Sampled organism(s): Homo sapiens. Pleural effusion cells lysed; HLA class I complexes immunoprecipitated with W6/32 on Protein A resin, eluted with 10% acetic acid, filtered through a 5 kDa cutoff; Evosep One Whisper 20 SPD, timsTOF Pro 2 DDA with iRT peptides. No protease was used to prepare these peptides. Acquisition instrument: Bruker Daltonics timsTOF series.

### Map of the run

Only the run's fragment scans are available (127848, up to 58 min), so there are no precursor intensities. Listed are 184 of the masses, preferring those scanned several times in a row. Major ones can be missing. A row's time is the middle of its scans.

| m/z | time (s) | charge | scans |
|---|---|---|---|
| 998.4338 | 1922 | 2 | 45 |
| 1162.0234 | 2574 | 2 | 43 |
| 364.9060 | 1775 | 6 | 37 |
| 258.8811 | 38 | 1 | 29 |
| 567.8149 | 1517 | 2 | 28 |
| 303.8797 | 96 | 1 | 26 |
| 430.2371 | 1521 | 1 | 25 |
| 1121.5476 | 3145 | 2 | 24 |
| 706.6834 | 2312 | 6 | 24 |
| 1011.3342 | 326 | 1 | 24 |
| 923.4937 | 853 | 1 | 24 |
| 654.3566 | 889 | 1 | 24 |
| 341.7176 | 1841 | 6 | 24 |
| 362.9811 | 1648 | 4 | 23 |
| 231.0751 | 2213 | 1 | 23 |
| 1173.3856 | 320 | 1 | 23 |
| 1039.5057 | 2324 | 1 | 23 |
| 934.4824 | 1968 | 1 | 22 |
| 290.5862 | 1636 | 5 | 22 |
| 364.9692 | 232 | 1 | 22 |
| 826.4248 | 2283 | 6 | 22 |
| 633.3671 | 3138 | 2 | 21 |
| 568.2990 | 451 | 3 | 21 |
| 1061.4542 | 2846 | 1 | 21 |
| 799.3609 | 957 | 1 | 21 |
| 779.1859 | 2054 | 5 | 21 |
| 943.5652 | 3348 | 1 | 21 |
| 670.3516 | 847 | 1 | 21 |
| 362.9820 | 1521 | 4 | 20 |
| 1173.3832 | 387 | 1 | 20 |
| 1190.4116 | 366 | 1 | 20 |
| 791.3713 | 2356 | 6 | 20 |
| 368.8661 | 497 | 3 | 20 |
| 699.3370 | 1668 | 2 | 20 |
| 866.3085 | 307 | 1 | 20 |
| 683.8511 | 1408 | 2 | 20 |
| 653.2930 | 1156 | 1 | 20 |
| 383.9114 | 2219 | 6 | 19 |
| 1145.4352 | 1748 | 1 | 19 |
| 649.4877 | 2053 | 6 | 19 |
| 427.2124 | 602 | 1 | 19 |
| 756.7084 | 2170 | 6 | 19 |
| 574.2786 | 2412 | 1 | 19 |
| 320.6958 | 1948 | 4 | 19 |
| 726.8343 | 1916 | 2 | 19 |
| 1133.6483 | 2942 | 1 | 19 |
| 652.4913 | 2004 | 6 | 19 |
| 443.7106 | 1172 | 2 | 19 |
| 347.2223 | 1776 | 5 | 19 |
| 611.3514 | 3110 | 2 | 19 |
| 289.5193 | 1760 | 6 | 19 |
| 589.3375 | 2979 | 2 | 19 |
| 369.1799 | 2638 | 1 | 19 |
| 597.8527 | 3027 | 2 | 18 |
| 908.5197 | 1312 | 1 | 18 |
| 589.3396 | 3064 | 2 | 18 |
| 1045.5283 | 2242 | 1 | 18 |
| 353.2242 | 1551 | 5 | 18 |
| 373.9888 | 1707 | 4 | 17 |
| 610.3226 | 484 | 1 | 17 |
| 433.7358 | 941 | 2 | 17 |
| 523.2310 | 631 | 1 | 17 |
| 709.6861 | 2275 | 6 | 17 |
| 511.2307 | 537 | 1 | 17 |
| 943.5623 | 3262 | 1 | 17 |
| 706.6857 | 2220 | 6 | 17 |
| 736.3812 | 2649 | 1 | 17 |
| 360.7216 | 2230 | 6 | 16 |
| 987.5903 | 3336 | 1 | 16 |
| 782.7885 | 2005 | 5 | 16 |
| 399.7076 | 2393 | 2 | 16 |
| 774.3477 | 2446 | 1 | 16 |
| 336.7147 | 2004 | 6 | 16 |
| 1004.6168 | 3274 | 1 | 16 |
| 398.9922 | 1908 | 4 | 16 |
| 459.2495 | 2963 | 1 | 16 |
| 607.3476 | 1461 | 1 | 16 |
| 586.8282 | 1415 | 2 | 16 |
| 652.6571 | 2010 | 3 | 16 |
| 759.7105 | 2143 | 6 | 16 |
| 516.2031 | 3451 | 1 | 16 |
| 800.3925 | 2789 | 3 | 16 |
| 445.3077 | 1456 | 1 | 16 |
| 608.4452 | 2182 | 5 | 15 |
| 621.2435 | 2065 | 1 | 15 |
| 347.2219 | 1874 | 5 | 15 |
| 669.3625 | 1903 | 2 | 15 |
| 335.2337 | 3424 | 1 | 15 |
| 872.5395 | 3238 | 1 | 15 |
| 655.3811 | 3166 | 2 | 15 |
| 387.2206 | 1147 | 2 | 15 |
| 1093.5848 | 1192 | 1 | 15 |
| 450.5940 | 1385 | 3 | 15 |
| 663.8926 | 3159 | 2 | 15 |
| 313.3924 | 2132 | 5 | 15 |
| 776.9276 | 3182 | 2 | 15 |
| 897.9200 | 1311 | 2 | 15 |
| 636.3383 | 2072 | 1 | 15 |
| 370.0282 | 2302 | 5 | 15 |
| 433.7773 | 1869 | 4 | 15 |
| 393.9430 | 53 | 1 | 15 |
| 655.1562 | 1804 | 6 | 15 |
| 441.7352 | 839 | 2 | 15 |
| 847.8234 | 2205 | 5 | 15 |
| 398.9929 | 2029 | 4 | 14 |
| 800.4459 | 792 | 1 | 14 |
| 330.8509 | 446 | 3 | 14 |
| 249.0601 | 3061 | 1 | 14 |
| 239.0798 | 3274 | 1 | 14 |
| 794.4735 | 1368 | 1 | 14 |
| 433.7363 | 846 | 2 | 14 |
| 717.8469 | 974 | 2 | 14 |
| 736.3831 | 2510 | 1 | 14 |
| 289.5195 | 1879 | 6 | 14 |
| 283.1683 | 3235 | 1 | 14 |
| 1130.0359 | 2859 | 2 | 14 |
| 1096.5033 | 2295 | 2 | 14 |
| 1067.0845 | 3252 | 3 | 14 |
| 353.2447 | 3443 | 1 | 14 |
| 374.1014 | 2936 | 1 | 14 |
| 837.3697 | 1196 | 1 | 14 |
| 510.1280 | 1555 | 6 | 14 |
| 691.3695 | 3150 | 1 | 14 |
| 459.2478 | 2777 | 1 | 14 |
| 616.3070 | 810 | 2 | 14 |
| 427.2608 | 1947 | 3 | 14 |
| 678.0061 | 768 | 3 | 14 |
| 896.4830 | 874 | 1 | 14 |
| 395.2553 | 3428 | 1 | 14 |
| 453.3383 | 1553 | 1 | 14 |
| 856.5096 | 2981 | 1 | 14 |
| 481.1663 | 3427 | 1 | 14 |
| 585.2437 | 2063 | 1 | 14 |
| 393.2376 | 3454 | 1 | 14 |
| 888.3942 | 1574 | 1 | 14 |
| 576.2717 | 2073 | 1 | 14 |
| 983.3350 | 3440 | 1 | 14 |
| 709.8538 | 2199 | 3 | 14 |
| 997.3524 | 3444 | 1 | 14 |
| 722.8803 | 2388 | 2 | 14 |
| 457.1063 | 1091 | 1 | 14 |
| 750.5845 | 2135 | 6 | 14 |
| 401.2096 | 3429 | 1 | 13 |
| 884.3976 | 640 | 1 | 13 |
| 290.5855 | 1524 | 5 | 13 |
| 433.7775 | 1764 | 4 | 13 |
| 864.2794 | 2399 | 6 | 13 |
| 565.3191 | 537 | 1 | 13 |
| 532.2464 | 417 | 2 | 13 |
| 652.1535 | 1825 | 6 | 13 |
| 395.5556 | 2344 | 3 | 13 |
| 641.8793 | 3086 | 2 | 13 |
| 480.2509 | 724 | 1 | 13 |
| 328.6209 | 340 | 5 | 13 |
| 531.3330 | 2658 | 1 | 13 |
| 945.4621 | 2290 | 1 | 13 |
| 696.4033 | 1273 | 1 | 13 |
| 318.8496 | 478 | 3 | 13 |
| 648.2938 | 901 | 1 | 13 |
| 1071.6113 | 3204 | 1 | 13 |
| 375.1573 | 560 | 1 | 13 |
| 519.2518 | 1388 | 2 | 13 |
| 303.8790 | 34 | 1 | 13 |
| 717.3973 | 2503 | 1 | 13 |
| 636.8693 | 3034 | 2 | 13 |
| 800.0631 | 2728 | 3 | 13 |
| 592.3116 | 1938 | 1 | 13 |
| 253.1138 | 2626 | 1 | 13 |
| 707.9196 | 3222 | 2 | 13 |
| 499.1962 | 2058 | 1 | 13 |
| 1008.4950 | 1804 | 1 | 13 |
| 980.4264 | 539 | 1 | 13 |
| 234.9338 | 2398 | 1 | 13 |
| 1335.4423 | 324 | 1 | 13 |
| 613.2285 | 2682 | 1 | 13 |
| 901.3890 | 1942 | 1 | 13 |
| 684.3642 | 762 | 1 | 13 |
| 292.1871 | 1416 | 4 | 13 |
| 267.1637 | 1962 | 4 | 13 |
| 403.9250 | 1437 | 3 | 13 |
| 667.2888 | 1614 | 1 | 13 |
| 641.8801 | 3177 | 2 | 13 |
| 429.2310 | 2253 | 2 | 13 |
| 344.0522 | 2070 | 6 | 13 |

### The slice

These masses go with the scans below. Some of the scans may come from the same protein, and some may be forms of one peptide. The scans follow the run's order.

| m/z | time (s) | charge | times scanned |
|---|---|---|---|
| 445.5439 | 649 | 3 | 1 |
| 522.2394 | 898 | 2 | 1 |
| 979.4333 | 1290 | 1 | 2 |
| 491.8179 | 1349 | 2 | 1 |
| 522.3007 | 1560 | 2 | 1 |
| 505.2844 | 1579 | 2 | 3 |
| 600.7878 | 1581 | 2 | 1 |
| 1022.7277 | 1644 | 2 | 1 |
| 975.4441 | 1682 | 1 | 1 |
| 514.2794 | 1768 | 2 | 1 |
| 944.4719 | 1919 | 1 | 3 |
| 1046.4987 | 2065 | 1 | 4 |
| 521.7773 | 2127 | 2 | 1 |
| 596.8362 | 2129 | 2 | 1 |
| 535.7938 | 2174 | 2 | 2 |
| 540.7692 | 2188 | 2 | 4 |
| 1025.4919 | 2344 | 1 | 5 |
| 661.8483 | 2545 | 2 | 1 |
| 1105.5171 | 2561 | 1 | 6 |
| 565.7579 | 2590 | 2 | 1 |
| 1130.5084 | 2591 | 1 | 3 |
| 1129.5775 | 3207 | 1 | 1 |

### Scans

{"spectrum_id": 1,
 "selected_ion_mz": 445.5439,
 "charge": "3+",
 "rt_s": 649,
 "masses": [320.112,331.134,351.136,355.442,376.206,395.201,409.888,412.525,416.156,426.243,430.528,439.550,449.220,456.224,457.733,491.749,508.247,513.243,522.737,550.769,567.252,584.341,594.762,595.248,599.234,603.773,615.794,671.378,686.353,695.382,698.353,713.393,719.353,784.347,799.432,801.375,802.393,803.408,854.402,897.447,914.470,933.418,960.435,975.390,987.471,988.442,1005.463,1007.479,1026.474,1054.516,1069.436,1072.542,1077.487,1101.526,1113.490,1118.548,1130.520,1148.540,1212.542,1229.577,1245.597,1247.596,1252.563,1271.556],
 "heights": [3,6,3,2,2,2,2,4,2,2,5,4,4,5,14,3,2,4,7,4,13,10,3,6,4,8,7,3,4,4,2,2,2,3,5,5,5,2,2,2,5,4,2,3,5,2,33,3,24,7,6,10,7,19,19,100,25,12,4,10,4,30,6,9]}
Best candidate: SEIGREKSQDW [0.80]
Peak identities:
y2 320.112
parent-H2O^3+ 439.550
b9^2+ 508.247
y9-H2O^2+ 550.769
y10-NH3^2+ 615.794
y8-H2O 987.471
y8-NH3 988.442
y8 1005.463
y9-NH3 1101.526
b10-NH3 1113.490
y9 1118.548
b10 1130.520
y10-H2O 1229.577
y10 1247.596

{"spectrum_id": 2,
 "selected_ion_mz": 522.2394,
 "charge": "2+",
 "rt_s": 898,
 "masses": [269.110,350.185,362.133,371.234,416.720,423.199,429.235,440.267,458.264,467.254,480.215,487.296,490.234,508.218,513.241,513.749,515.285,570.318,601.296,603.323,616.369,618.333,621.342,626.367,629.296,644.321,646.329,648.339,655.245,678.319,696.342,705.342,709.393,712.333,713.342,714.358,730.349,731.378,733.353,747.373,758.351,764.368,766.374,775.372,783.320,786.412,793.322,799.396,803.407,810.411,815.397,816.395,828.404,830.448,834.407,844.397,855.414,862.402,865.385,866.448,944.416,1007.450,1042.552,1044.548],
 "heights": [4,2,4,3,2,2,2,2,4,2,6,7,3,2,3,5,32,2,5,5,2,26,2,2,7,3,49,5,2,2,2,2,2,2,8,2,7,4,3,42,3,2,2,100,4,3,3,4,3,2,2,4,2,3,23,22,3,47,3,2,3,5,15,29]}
Best candidate: RTLSGMESY [0.99]
Peak identities:
y2 269.110
b3 371.234
b8-NH3^2+ 423.199
b4-H2O 440.267
b4 458.264
a5 487.296
parent-H2O^2+ 513.241
b5 515.285
a6 618.333
b6-NH3 629.296
b6 646.329
y6-H2O 655.245
a7 747.373
b7-NH3 758.351
b7 775.372
a8 834.407
b8-H2O 844.397
b8 862.402

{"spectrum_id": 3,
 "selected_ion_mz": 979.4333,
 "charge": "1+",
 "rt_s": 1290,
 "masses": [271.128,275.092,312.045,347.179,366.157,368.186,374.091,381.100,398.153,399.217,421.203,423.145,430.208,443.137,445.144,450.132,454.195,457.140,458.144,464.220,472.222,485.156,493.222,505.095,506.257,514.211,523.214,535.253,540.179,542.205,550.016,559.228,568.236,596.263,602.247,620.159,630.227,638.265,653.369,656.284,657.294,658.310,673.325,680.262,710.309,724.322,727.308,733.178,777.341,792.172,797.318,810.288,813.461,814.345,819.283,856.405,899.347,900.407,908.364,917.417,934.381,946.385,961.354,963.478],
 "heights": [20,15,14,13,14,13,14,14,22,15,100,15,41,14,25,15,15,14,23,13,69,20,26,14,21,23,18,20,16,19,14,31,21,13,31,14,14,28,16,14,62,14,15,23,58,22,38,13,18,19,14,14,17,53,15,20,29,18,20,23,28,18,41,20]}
Best candidate: TEVDNPASF [0.99]
Peak identities:
y4 421.203
y5 535.253
b5-NH3 542.205
b5 559.228
b6-H2O 638.265
b6 656.284
b7-NH3 710.309
b7 727.308
b8-NH3 797.318
b8 814.345

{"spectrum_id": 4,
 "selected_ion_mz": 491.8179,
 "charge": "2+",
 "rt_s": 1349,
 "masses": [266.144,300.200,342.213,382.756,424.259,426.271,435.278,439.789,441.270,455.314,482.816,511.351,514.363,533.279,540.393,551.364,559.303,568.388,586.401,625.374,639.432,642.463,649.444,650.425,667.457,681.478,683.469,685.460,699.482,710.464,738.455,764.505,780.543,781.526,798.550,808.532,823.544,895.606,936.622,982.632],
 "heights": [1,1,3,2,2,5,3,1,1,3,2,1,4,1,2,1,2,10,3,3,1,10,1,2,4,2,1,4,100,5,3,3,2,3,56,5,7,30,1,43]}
Best candidate: SPVGKRLLL [0.99]
Peak identities:
b3-H2O 266.144
b8^2+ 426.271
y8-NH3^2+ 439.789
parent-H2O^2+ 482.816
y4 514.363
b6 625.374
y5 642.463
y6 699.482
a7 710.464
b7 738.455
y7-NH3 781.526
y7 798.550
y8 895.606
parent 982.632

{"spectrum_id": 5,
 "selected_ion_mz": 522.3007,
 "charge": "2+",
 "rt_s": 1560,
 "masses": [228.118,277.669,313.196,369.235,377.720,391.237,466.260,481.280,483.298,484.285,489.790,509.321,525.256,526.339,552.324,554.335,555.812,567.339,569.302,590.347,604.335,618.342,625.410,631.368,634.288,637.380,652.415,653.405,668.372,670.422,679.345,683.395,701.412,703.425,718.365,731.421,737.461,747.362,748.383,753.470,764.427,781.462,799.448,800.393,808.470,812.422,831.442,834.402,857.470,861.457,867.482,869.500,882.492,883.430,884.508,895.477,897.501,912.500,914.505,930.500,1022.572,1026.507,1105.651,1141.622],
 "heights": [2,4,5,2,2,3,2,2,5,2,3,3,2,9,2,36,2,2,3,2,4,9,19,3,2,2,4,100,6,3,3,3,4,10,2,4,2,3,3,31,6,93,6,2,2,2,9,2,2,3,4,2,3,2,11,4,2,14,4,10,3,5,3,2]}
Best candidate: IVRNAVQML [0.99]
Peak identities:
b5^2+ 277.669
b7^2+ 391.237
b4 483.298
a5 526.339
b5 554.335
a6 625.410
b6 653.405
a7 753.470
b7-NH3 764.427
b7 781.462
y7 831.442
a8 884.508
b8-NH3 895.477
b8 912.500
y8 930.500

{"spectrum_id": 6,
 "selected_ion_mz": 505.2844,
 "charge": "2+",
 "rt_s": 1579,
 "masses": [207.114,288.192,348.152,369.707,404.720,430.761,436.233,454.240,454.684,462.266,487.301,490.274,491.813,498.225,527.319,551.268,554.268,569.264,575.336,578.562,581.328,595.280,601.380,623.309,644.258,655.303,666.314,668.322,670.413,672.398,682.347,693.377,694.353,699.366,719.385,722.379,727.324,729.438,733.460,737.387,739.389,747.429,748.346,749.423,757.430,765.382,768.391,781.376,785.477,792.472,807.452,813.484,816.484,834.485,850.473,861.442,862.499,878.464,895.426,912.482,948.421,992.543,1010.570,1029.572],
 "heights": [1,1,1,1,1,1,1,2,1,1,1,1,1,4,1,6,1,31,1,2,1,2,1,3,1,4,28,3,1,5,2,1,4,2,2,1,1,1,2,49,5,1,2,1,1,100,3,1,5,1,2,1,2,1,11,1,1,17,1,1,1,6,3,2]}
Best candidate: APREDPVLL [0.99]
Peak identities:
b4 454.240
int PRED 498.225
b5 569.264
int PREDP 595.280
b6 666.314
int PREDPV 694.353
a7 737.387
b7 765.382
a8 850.473
b8-NH3 861.442
b8 878.464

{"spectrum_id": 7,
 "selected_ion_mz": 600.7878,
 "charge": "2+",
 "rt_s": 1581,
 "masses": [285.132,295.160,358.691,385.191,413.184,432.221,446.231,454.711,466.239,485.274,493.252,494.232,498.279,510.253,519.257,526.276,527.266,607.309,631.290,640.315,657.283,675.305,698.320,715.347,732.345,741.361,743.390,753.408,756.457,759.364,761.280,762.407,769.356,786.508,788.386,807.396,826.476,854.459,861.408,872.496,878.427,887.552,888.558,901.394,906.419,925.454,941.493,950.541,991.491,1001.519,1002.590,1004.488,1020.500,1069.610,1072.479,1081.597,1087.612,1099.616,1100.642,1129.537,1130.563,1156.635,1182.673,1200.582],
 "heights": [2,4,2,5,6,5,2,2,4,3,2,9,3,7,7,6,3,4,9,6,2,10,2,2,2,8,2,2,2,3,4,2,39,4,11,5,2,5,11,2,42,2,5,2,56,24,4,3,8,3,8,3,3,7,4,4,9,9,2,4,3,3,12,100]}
Best candidate: AGFHLNEHLY [0.99]
Peak identities:
y2 295.160
b7^2+ 385.191
b4 413.184
y3 432.221
y7-NH3^2+ 454.711
int HLNE 494.232
a5 498.279
b9^2+ 510.253
b5 526.276
b6 640.315
y5-H2O 657.283
y5 675.305
a7 741.361
b7 769.356
y6 788.386
a8 878.427
b8 906.419
y7 925.454
y9 1129.537
parent 1200.582
Further peaks fit a co-eluting peptide: TPDTGRILSKL (2+, m/z 600.85): y7 786.508, b8 854.459, y8 887.552, b9 941.493, y9 1002.590

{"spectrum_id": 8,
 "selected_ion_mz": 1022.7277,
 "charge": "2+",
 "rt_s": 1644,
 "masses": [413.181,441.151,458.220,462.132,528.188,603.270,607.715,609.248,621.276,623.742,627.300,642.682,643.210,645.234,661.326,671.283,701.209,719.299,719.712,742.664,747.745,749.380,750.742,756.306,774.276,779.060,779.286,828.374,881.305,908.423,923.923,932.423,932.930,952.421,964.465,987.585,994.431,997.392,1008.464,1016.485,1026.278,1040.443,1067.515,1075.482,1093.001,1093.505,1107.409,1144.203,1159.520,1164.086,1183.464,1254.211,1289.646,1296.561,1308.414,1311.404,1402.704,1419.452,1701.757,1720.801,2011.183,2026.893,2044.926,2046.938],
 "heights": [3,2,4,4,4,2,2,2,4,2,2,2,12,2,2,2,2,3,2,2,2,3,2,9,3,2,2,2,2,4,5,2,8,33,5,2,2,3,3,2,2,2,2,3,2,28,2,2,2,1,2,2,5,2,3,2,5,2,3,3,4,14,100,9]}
Best candidate: no reliable match

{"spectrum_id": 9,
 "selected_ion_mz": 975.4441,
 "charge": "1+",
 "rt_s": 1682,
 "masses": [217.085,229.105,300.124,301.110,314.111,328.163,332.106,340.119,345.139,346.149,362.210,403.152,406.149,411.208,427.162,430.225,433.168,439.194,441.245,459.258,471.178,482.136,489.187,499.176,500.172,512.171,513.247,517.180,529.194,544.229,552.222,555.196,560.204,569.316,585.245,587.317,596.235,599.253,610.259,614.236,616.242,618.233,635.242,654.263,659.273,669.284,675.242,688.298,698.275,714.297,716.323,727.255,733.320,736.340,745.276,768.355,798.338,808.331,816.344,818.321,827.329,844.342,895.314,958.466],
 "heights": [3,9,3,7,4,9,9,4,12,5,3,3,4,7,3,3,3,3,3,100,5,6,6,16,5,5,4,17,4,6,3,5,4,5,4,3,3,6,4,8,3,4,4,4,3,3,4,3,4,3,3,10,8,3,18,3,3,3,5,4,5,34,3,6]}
Best candidate: SEDGQPMVL [0.99]
Peak identities:
int DGQ 301.110
int PMV 328.163
b3 332.106
y3 362.210
y4-H2O 441.245
y4 459.258
a5 489.187
b5-H2O 499.176
b5-H2O M+1 500.172
b5 517.180
y5 587.317
b6 614.236
b7 745.276
a8 816.344
b8 844.342

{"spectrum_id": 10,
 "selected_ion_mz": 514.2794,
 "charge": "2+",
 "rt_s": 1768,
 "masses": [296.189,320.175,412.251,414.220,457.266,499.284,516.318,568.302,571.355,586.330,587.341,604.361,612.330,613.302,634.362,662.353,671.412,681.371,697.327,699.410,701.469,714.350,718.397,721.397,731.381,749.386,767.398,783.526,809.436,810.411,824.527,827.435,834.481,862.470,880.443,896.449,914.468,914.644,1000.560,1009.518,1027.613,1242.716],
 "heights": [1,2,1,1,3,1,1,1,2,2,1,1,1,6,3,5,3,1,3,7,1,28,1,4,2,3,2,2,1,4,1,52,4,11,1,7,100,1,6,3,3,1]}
Best candidate: ISLTRQYF [0.99]
Peak identities:
y6^2+ 414.220
b5 571.355
y4 613.302
a6 671.412
y5-NH3 697.327
b6 699.410
y5 714.350
y6-NH3 810.411
y6 827.435
a7 834.481
b7 862.470
y7-H2O 896.449
y7 914.468

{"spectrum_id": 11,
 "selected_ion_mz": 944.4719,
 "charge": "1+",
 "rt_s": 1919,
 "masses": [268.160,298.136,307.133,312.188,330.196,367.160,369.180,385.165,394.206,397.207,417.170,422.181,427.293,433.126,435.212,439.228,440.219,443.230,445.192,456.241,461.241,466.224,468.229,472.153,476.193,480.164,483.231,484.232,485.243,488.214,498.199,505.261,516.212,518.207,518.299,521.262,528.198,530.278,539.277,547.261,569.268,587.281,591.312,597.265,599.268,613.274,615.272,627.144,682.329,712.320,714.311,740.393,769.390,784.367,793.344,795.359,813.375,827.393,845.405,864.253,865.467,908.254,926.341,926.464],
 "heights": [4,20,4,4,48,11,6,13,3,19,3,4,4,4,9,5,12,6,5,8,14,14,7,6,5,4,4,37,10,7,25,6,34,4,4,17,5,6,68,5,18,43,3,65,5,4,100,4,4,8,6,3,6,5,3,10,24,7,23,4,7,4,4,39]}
Best candidate: VPAESMPTL [0.99]
Peak identities:
b3 268.160
int PAE 298.136
y3-H2O 312.188
y3 330.196
int PAES 385.165
b4 397.207
int SMPT 417.170
y4-H2O 443.230
a5 456.241
y4 461.241
b5-H2O 466.224
b5 484.232
b5 M+1 485.243
int PAESM 516.212
y5-H2O 530.278
a6 587.281
b6-H2O 597.265
b6 615.272
b7 712.320
b8-H2O 795.359
b8 813.375
y8-H2O 827.393
y8 845.405
parent-H2O 926.464

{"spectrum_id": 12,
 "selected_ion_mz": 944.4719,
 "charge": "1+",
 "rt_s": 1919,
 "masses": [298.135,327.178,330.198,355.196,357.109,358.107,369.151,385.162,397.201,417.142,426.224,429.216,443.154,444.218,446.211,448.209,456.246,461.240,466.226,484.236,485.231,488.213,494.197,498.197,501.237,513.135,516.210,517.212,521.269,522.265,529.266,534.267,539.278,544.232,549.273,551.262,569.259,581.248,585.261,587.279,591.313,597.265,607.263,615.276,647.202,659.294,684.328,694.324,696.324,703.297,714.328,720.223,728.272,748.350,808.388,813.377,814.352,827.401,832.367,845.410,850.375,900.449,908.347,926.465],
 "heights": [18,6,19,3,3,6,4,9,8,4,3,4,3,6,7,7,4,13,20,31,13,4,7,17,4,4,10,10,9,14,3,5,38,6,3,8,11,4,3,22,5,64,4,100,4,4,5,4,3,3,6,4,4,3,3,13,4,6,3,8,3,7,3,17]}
The same precursor as scan 11 and at about the same time. Shared peaks include scan 11's b4, b5, b6, b8, y3, y4 and y8.
Best candidate: VPAESMPTL [0.99]
Peak identities:
int PAE 298.135
y3 330.198
b4 397.201
a5 456.246
y4 461.240
b5-H2O 466.226
b5 484.236
b5 M+1 485.231
int PAESM 516.210
a6 587.279
b6-H2O 597.265
b6 615.276
y6-H2O 659.294
b7-H2O 694.324
y7 748.350
b8 813.377
y8-H2O 827.401
y8 845.410
parent-H2O 926.465

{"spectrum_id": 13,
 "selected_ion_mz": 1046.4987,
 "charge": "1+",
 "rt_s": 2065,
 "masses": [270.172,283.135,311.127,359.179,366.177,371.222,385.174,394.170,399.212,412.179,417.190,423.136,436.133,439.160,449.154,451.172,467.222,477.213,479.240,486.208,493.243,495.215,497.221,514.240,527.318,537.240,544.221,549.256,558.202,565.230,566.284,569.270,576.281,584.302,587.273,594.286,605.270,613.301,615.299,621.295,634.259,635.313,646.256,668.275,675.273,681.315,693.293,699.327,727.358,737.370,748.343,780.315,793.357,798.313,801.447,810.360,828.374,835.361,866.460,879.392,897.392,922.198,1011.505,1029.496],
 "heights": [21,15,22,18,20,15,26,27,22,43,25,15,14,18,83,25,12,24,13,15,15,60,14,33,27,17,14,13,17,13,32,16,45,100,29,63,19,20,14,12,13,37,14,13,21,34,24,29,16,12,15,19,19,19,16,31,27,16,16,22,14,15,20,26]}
Best candidate: YFTTVSESL [0.95]
Peak identities:
a2 283.135
b2 311.127
b3 412.179
y4-H2O 417.190
b4-H2O 495.215
b5-H2O 594.286
y6 635.313
b6-H2O 681.315
b6 699.327
b7-H2O 810.360
b7 828.374
b8-H2O 897.392
parent-NH3 1029.496

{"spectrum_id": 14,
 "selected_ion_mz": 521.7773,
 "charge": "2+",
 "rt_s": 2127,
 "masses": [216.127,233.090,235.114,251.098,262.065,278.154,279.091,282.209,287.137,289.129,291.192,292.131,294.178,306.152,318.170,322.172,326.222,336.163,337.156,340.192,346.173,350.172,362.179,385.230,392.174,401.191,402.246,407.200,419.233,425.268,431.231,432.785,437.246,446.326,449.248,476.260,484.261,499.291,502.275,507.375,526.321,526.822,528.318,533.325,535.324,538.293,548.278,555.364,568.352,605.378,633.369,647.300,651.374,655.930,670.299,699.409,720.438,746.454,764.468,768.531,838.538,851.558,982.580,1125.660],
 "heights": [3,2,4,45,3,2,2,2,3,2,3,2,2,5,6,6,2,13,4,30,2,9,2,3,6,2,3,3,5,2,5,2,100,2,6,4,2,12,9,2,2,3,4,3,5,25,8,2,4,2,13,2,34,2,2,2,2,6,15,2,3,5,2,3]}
Best candidate: DYIITPHAL [0.95]
Peak identities:
int PH 235.114
a2 251.098
b2 279.091
int PHA 306.152
int TPH 336.163
y3 340.192
b3 392.174
int TPHA 407.200
y4-H2O 419.233
int IITP 425.268
y4 437.246
int ITPH 449.248
y5 538.293
y6-H2O 633.369
y6 651.374
y7-H2O 746.454
y7 764.468

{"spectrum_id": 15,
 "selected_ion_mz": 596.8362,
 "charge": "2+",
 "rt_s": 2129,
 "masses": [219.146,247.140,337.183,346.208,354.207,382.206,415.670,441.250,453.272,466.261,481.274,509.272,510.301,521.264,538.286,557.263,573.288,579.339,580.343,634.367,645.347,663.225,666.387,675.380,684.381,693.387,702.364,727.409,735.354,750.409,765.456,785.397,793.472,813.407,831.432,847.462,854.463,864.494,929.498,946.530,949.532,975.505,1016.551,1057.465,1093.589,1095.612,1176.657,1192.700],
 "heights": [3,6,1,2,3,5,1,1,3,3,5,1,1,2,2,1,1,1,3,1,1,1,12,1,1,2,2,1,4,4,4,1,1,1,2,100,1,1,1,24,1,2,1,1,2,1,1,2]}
Best candidate: VFVPGNIVGKY [0.99]
Peak identities:
a2 219.146
b2 247.140
b3 346.208
int PGNI 382.206
y4 466.261
int PGNIV 481.274
int PGNIVG 538.286
y5 579.339
y6 693.387
b7 727.409
y7 750.409
y8 847.462
y9-NH3 929.498
y9 946.530
y10 1093.589

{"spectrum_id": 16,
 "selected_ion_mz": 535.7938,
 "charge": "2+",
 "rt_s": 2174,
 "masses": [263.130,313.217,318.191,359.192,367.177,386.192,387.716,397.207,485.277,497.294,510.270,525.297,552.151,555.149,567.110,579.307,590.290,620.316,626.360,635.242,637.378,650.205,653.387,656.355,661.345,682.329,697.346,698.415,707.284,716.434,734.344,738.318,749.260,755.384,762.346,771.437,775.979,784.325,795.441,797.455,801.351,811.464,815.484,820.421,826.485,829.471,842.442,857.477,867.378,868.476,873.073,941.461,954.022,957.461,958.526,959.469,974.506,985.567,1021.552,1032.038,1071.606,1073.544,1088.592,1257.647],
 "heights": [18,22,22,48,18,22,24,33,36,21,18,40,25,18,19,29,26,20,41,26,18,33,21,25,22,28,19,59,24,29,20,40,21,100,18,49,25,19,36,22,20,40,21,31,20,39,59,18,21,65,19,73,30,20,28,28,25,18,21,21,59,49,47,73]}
Best candidate: unassigned

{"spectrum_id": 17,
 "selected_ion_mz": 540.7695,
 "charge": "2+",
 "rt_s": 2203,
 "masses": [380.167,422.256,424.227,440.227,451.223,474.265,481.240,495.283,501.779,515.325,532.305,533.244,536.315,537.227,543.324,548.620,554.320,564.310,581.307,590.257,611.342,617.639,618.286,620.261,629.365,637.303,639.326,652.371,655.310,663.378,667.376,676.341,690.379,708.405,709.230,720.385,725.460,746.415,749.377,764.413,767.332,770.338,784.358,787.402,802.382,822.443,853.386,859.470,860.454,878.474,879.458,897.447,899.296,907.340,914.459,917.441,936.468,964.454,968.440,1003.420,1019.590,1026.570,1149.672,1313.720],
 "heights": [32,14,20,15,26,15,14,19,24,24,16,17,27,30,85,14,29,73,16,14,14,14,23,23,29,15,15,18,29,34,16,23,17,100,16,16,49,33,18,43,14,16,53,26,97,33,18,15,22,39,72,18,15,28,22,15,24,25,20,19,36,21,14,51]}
Best candidate: EENPGKFLF [0.99]
Peak identities:
y4-H2O 536.315
int PGKFL 543.324
y4 554.320
y5 611.342
b6-H2O 637.303
b6 655.310
y6 708.405
b7-H2O 784.358
b7 802.382
y7 822.443
b8-H2O 897.447

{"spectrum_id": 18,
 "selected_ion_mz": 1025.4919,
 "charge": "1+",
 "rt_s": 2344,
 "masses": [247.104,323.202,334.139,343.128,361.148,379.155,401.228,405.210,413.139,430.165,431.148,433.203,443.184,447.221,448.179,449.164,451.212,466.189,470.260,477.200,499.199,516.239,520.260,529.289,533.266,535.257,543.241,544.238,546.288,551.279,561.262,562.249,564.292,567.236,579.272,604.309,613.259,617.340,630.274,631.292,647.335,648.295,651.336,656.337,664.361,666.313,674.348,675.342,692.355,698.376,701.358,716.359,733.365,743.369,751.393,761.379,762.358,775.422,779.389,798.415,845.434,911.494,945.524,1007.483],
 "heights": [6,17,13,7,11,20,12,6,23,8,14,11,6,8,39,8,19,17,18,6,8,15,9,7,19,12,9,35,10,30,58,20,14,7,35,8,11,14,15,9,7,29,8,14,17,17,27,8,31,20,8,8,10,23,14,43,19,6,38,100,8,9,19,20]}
Best candidate: QYSSLLSPM [0.99]
Peak identities:
y2 247.104
y3 334.139
b3 379.155
int SSLL 401.228
y4 447.221
b4-H2O 448.179
b4-NH3 449.164
int YSSL 451.212
b4 466.189
a5 551.279
b5-H2O 561.262
b5-NH3 562.249
b5 579.272
y6 647.335
a6 664.361
b6-H2O 674.348
b6-H2O M+1 675.342
b6 692.355
y7-H2O 716.359
a7 751.393
b7-H2O 761.379
b7-NH3 762.358
b7 779.389
parent-H2O 1007.483

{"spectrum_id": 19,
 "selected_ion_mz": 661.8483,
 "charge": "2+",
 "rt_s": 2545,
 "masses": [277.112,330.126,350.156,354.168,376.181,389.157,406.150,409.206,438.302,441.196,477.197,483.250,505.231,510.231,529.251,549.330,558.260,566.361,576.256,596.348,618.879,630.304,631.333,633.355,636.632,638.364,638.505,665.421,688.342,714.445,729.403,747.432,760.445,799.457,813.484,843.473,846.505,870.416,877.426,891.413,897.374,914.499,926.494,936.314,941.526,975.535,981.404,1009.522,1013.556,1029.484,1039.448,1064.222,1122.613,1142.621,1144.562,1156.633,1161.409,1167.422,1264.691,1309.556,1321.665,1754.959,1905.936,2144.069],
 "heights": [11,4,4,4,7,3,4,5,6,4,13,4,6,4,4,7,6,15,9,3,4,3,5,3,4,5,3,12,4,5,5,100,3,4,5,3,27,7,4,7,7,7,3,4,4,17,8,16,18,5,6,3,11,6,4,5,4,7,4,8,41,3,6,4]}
Best candidate: AEFEVPKLVQY [0.99]
Peak identities:
int EF 277.112
int FEV 376.181
y3 409.206
int VPKL 438.302
b4 477.197
int EFEV 505.231
b5-H2O 558.260
int PKLVQ 566.361
b5 576.256
y5-NH3 633.355
y6 747.432
y7 846.505
b8 914.499
y8 975.535
b9 1013.556
y9 1122.613

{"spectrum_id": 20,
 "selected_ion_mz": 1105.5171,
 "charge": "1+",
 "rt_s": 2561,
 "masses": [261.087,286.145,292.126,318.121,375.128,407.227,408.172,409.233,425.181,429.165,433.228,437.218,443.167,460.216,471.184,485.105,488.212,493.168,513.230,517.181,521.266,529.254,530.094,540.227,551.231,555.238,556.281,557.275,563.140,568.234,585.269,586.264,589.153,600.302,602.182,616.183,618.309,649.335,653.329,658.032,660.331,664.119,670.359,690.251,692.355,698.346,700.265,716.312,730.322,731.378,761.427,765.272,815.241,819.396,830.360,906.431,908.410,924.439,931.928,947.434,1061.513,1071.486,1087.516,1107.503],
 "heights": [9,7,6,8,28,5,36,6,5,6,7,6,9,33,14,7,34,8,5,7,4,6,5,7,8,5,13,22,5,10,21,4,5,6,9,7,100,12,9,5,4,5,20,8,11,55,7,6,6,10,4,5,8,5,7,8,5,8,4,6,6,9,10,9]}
Best candidate: MENLPLPEY [0.99]
Peak identities:
b2 261.087
b3 375.128
y3 408.172
a4 460.216
b4-NH3 471.184
b4 488.212
a5 557.275
b5-NH3 568.234
b5 585.269
b5 M+1 586.264
y5-H2O 600.302
y5 618.309
a6 670.359
b6 698.346
y6 731.378
b8-H2O 906.431
b8 924.439
parent-H2O 1087.516

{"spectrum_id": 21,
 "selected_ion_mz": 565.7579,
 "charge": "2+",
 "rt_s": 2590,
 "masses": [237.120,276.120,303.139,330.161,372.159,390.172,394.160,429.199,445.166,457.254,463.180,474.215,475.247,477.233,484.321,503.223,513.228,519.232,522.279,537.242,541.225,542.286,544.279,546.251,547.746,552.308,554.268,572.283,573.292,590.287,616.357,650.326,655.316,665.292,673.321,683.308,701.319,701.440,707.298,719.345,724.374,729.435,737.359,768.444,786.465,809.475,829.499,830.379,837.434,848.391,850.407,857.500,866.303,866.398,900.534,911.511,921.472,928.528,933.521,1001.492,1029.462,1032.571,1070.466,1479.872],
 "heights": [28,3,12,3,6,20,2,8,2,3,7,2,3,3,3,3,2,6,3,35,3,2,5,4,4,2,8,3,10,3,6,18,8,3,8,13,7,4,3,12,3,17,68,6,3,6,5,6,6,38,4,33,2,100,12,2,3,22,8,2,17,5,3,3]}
Best candidate: TYESIFSHF [0.99]
Peak identities:
a2 237.120
y2 303.139
int ESI 330.161
y3-H2O 372.159
y3 390.172
b3 394.160
b4-H2O 463.180
b8-H2O^2+ 474.215
int ESIF 477.233
y4-H2O 519.232
y4 537.242
y5 650.326
y6-H2O 719.345
y6 737.359
y7-H2O 848.391
y7 866.398
y8 1029.462

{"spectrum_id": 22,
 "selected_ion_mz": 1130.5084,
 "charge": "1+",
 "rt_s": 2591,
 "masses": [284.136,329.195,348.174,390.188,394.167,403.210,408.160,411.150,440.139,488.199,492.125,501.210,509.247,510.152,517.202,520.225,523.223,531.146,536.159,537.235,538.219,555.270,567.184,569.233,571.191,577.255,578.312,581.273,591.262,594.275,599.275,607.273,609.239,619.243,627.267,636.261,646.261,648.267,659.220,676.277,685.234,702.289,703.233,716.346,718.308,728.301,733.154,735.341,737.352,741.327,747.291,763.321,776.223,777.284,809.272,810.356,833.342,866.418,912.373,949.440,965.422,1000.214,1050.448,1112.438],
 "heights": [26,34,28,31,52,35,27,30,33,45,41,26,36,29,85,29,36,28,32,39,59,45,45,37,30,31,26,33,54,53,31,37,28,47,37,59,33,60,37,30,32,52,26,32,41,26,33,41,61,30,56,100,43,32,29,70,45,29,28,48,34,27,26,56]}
The same neutral mass as scan 21, at another charge and at about the same time. Shared peaks include that scan's b3, y4, y6 and y7.
Best candidate: TYESIFSHF [0.99]
Peak identities:
y3 390.188
b3 394.167
y4 537.235
b5 594.275
y6 737.352
b6 741.327
b7-H2O 810.356
y7 866.418
b8 965.422

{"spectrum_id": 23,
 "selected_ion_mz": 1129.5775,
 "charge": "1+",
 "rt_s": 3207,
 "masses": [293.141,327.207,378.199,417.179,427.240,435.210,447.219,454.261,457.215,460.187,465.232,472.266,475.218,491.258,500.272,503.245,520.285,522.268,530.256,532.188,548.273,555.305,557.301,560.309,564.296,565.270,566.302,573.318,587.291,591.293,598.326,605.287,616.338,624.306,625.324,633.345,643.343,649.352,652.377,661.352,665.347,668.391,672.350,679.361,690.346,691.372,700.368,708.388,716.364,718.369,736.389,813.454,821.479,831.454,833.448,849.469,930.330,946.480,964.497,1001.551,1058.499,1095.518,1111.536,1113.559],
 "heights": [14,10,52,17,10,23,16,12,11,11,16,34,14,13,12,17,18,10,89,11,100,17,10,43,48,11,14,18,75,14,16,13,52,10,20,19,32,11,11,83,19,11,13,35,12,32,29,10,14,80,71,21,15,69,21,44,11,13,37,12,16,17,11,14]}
Best candidate: TYISTIGIDF [0.99]
Peak identities:
b3 378.199
b4 465.232
b5-H2O 548.273
y5 564.296
b6-H2O 661.352
y6 665.347
b6 679.361
a7 708.388
b7-H2O 718.369
b7 736.389
a8 821.479
b8-H2O 831.454
b8 849.469
b9-H2O 946.480
b9 964.497

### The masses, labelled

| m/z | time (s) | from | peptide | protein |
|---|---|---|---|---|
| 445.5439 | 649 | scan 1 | SEIGREKSQDW (uncertain) | YTHDC2, if the peptide is right |
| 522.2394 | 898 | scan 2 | RTLSGMESY | CCT4 |
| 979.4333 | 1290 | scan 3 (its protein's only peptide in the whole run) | TEVDNPASF | TMTC4 (rests on one peptide) |
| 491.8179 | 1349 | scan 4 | SPVGKRLLL | KDM3B |
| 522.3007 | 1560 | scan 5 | IVRNAVQML | YTHDC2 |
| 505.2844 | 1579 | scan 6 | APREDPVLL | KDM3B |
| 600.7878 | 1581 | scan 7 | AGFHLNEHLY | CAPNS1 |
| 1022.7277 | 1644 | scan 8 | no label | - |
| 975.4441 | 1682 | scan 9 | SEDGQPMVL | KDM3B |
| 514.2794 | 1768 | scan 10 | ISLTRQYF | IL10RA |
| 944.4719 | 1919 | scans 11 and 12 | VPAESMPTL | KDM3B |
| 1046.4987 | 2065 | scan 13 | YFTTVSESL | KDM3B |
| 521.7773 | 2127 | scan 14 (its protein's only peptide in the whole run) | DYIITPHAL | WDR70 (rests on one peptide) |
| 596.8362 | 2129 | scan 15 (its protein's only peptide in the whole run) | VFVPGNIVGKY | TM6SF1 (rests on one peptide) |
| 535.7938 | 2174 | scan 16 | no label | - |
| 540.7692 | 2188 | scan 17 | EENPGKFLF | ARHGAP24 |
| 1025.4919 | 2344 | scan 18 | QYSSLLSPM | CCT4 |
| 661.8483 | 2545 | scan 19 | AEFEVPKLVQY | FBXW8 |
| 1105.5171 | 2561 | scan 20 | MENLPLPEY | KDM3B |
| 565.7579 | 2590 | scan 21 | TYESIFSHF | IL10RA |
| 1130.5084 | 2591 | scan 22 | TYESIFSHF | IL10RA |
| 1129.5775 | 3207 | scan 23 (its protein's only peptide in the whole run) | TYISTIGIDF | RAB13 (rests on one peptide) |

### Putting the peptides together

- Scans 2 and 18: 2 peptides of T-complex protein 1 subunit delta (CCT4, P50991). These scans cover residues 178-186 and 441-449 of its 539 residues.
- Scans 4, 6, 9, 11, 12, 13 and 20: 6 peptides of Lysine-specific demethylase 3B (KDM3B, Q7LBC6). These scans cover residues 7-15, 99-107, 539-547, 593-601, 1475-1483 and 1506-1514 of its 1761 residues.
- Scans 10, 21 and 22: 2 peptides of Interleukin-10 receptor subunit alpha (IL10RA, Q13651). These scans cover residues 156-164 and 224-231 of its 578 residues.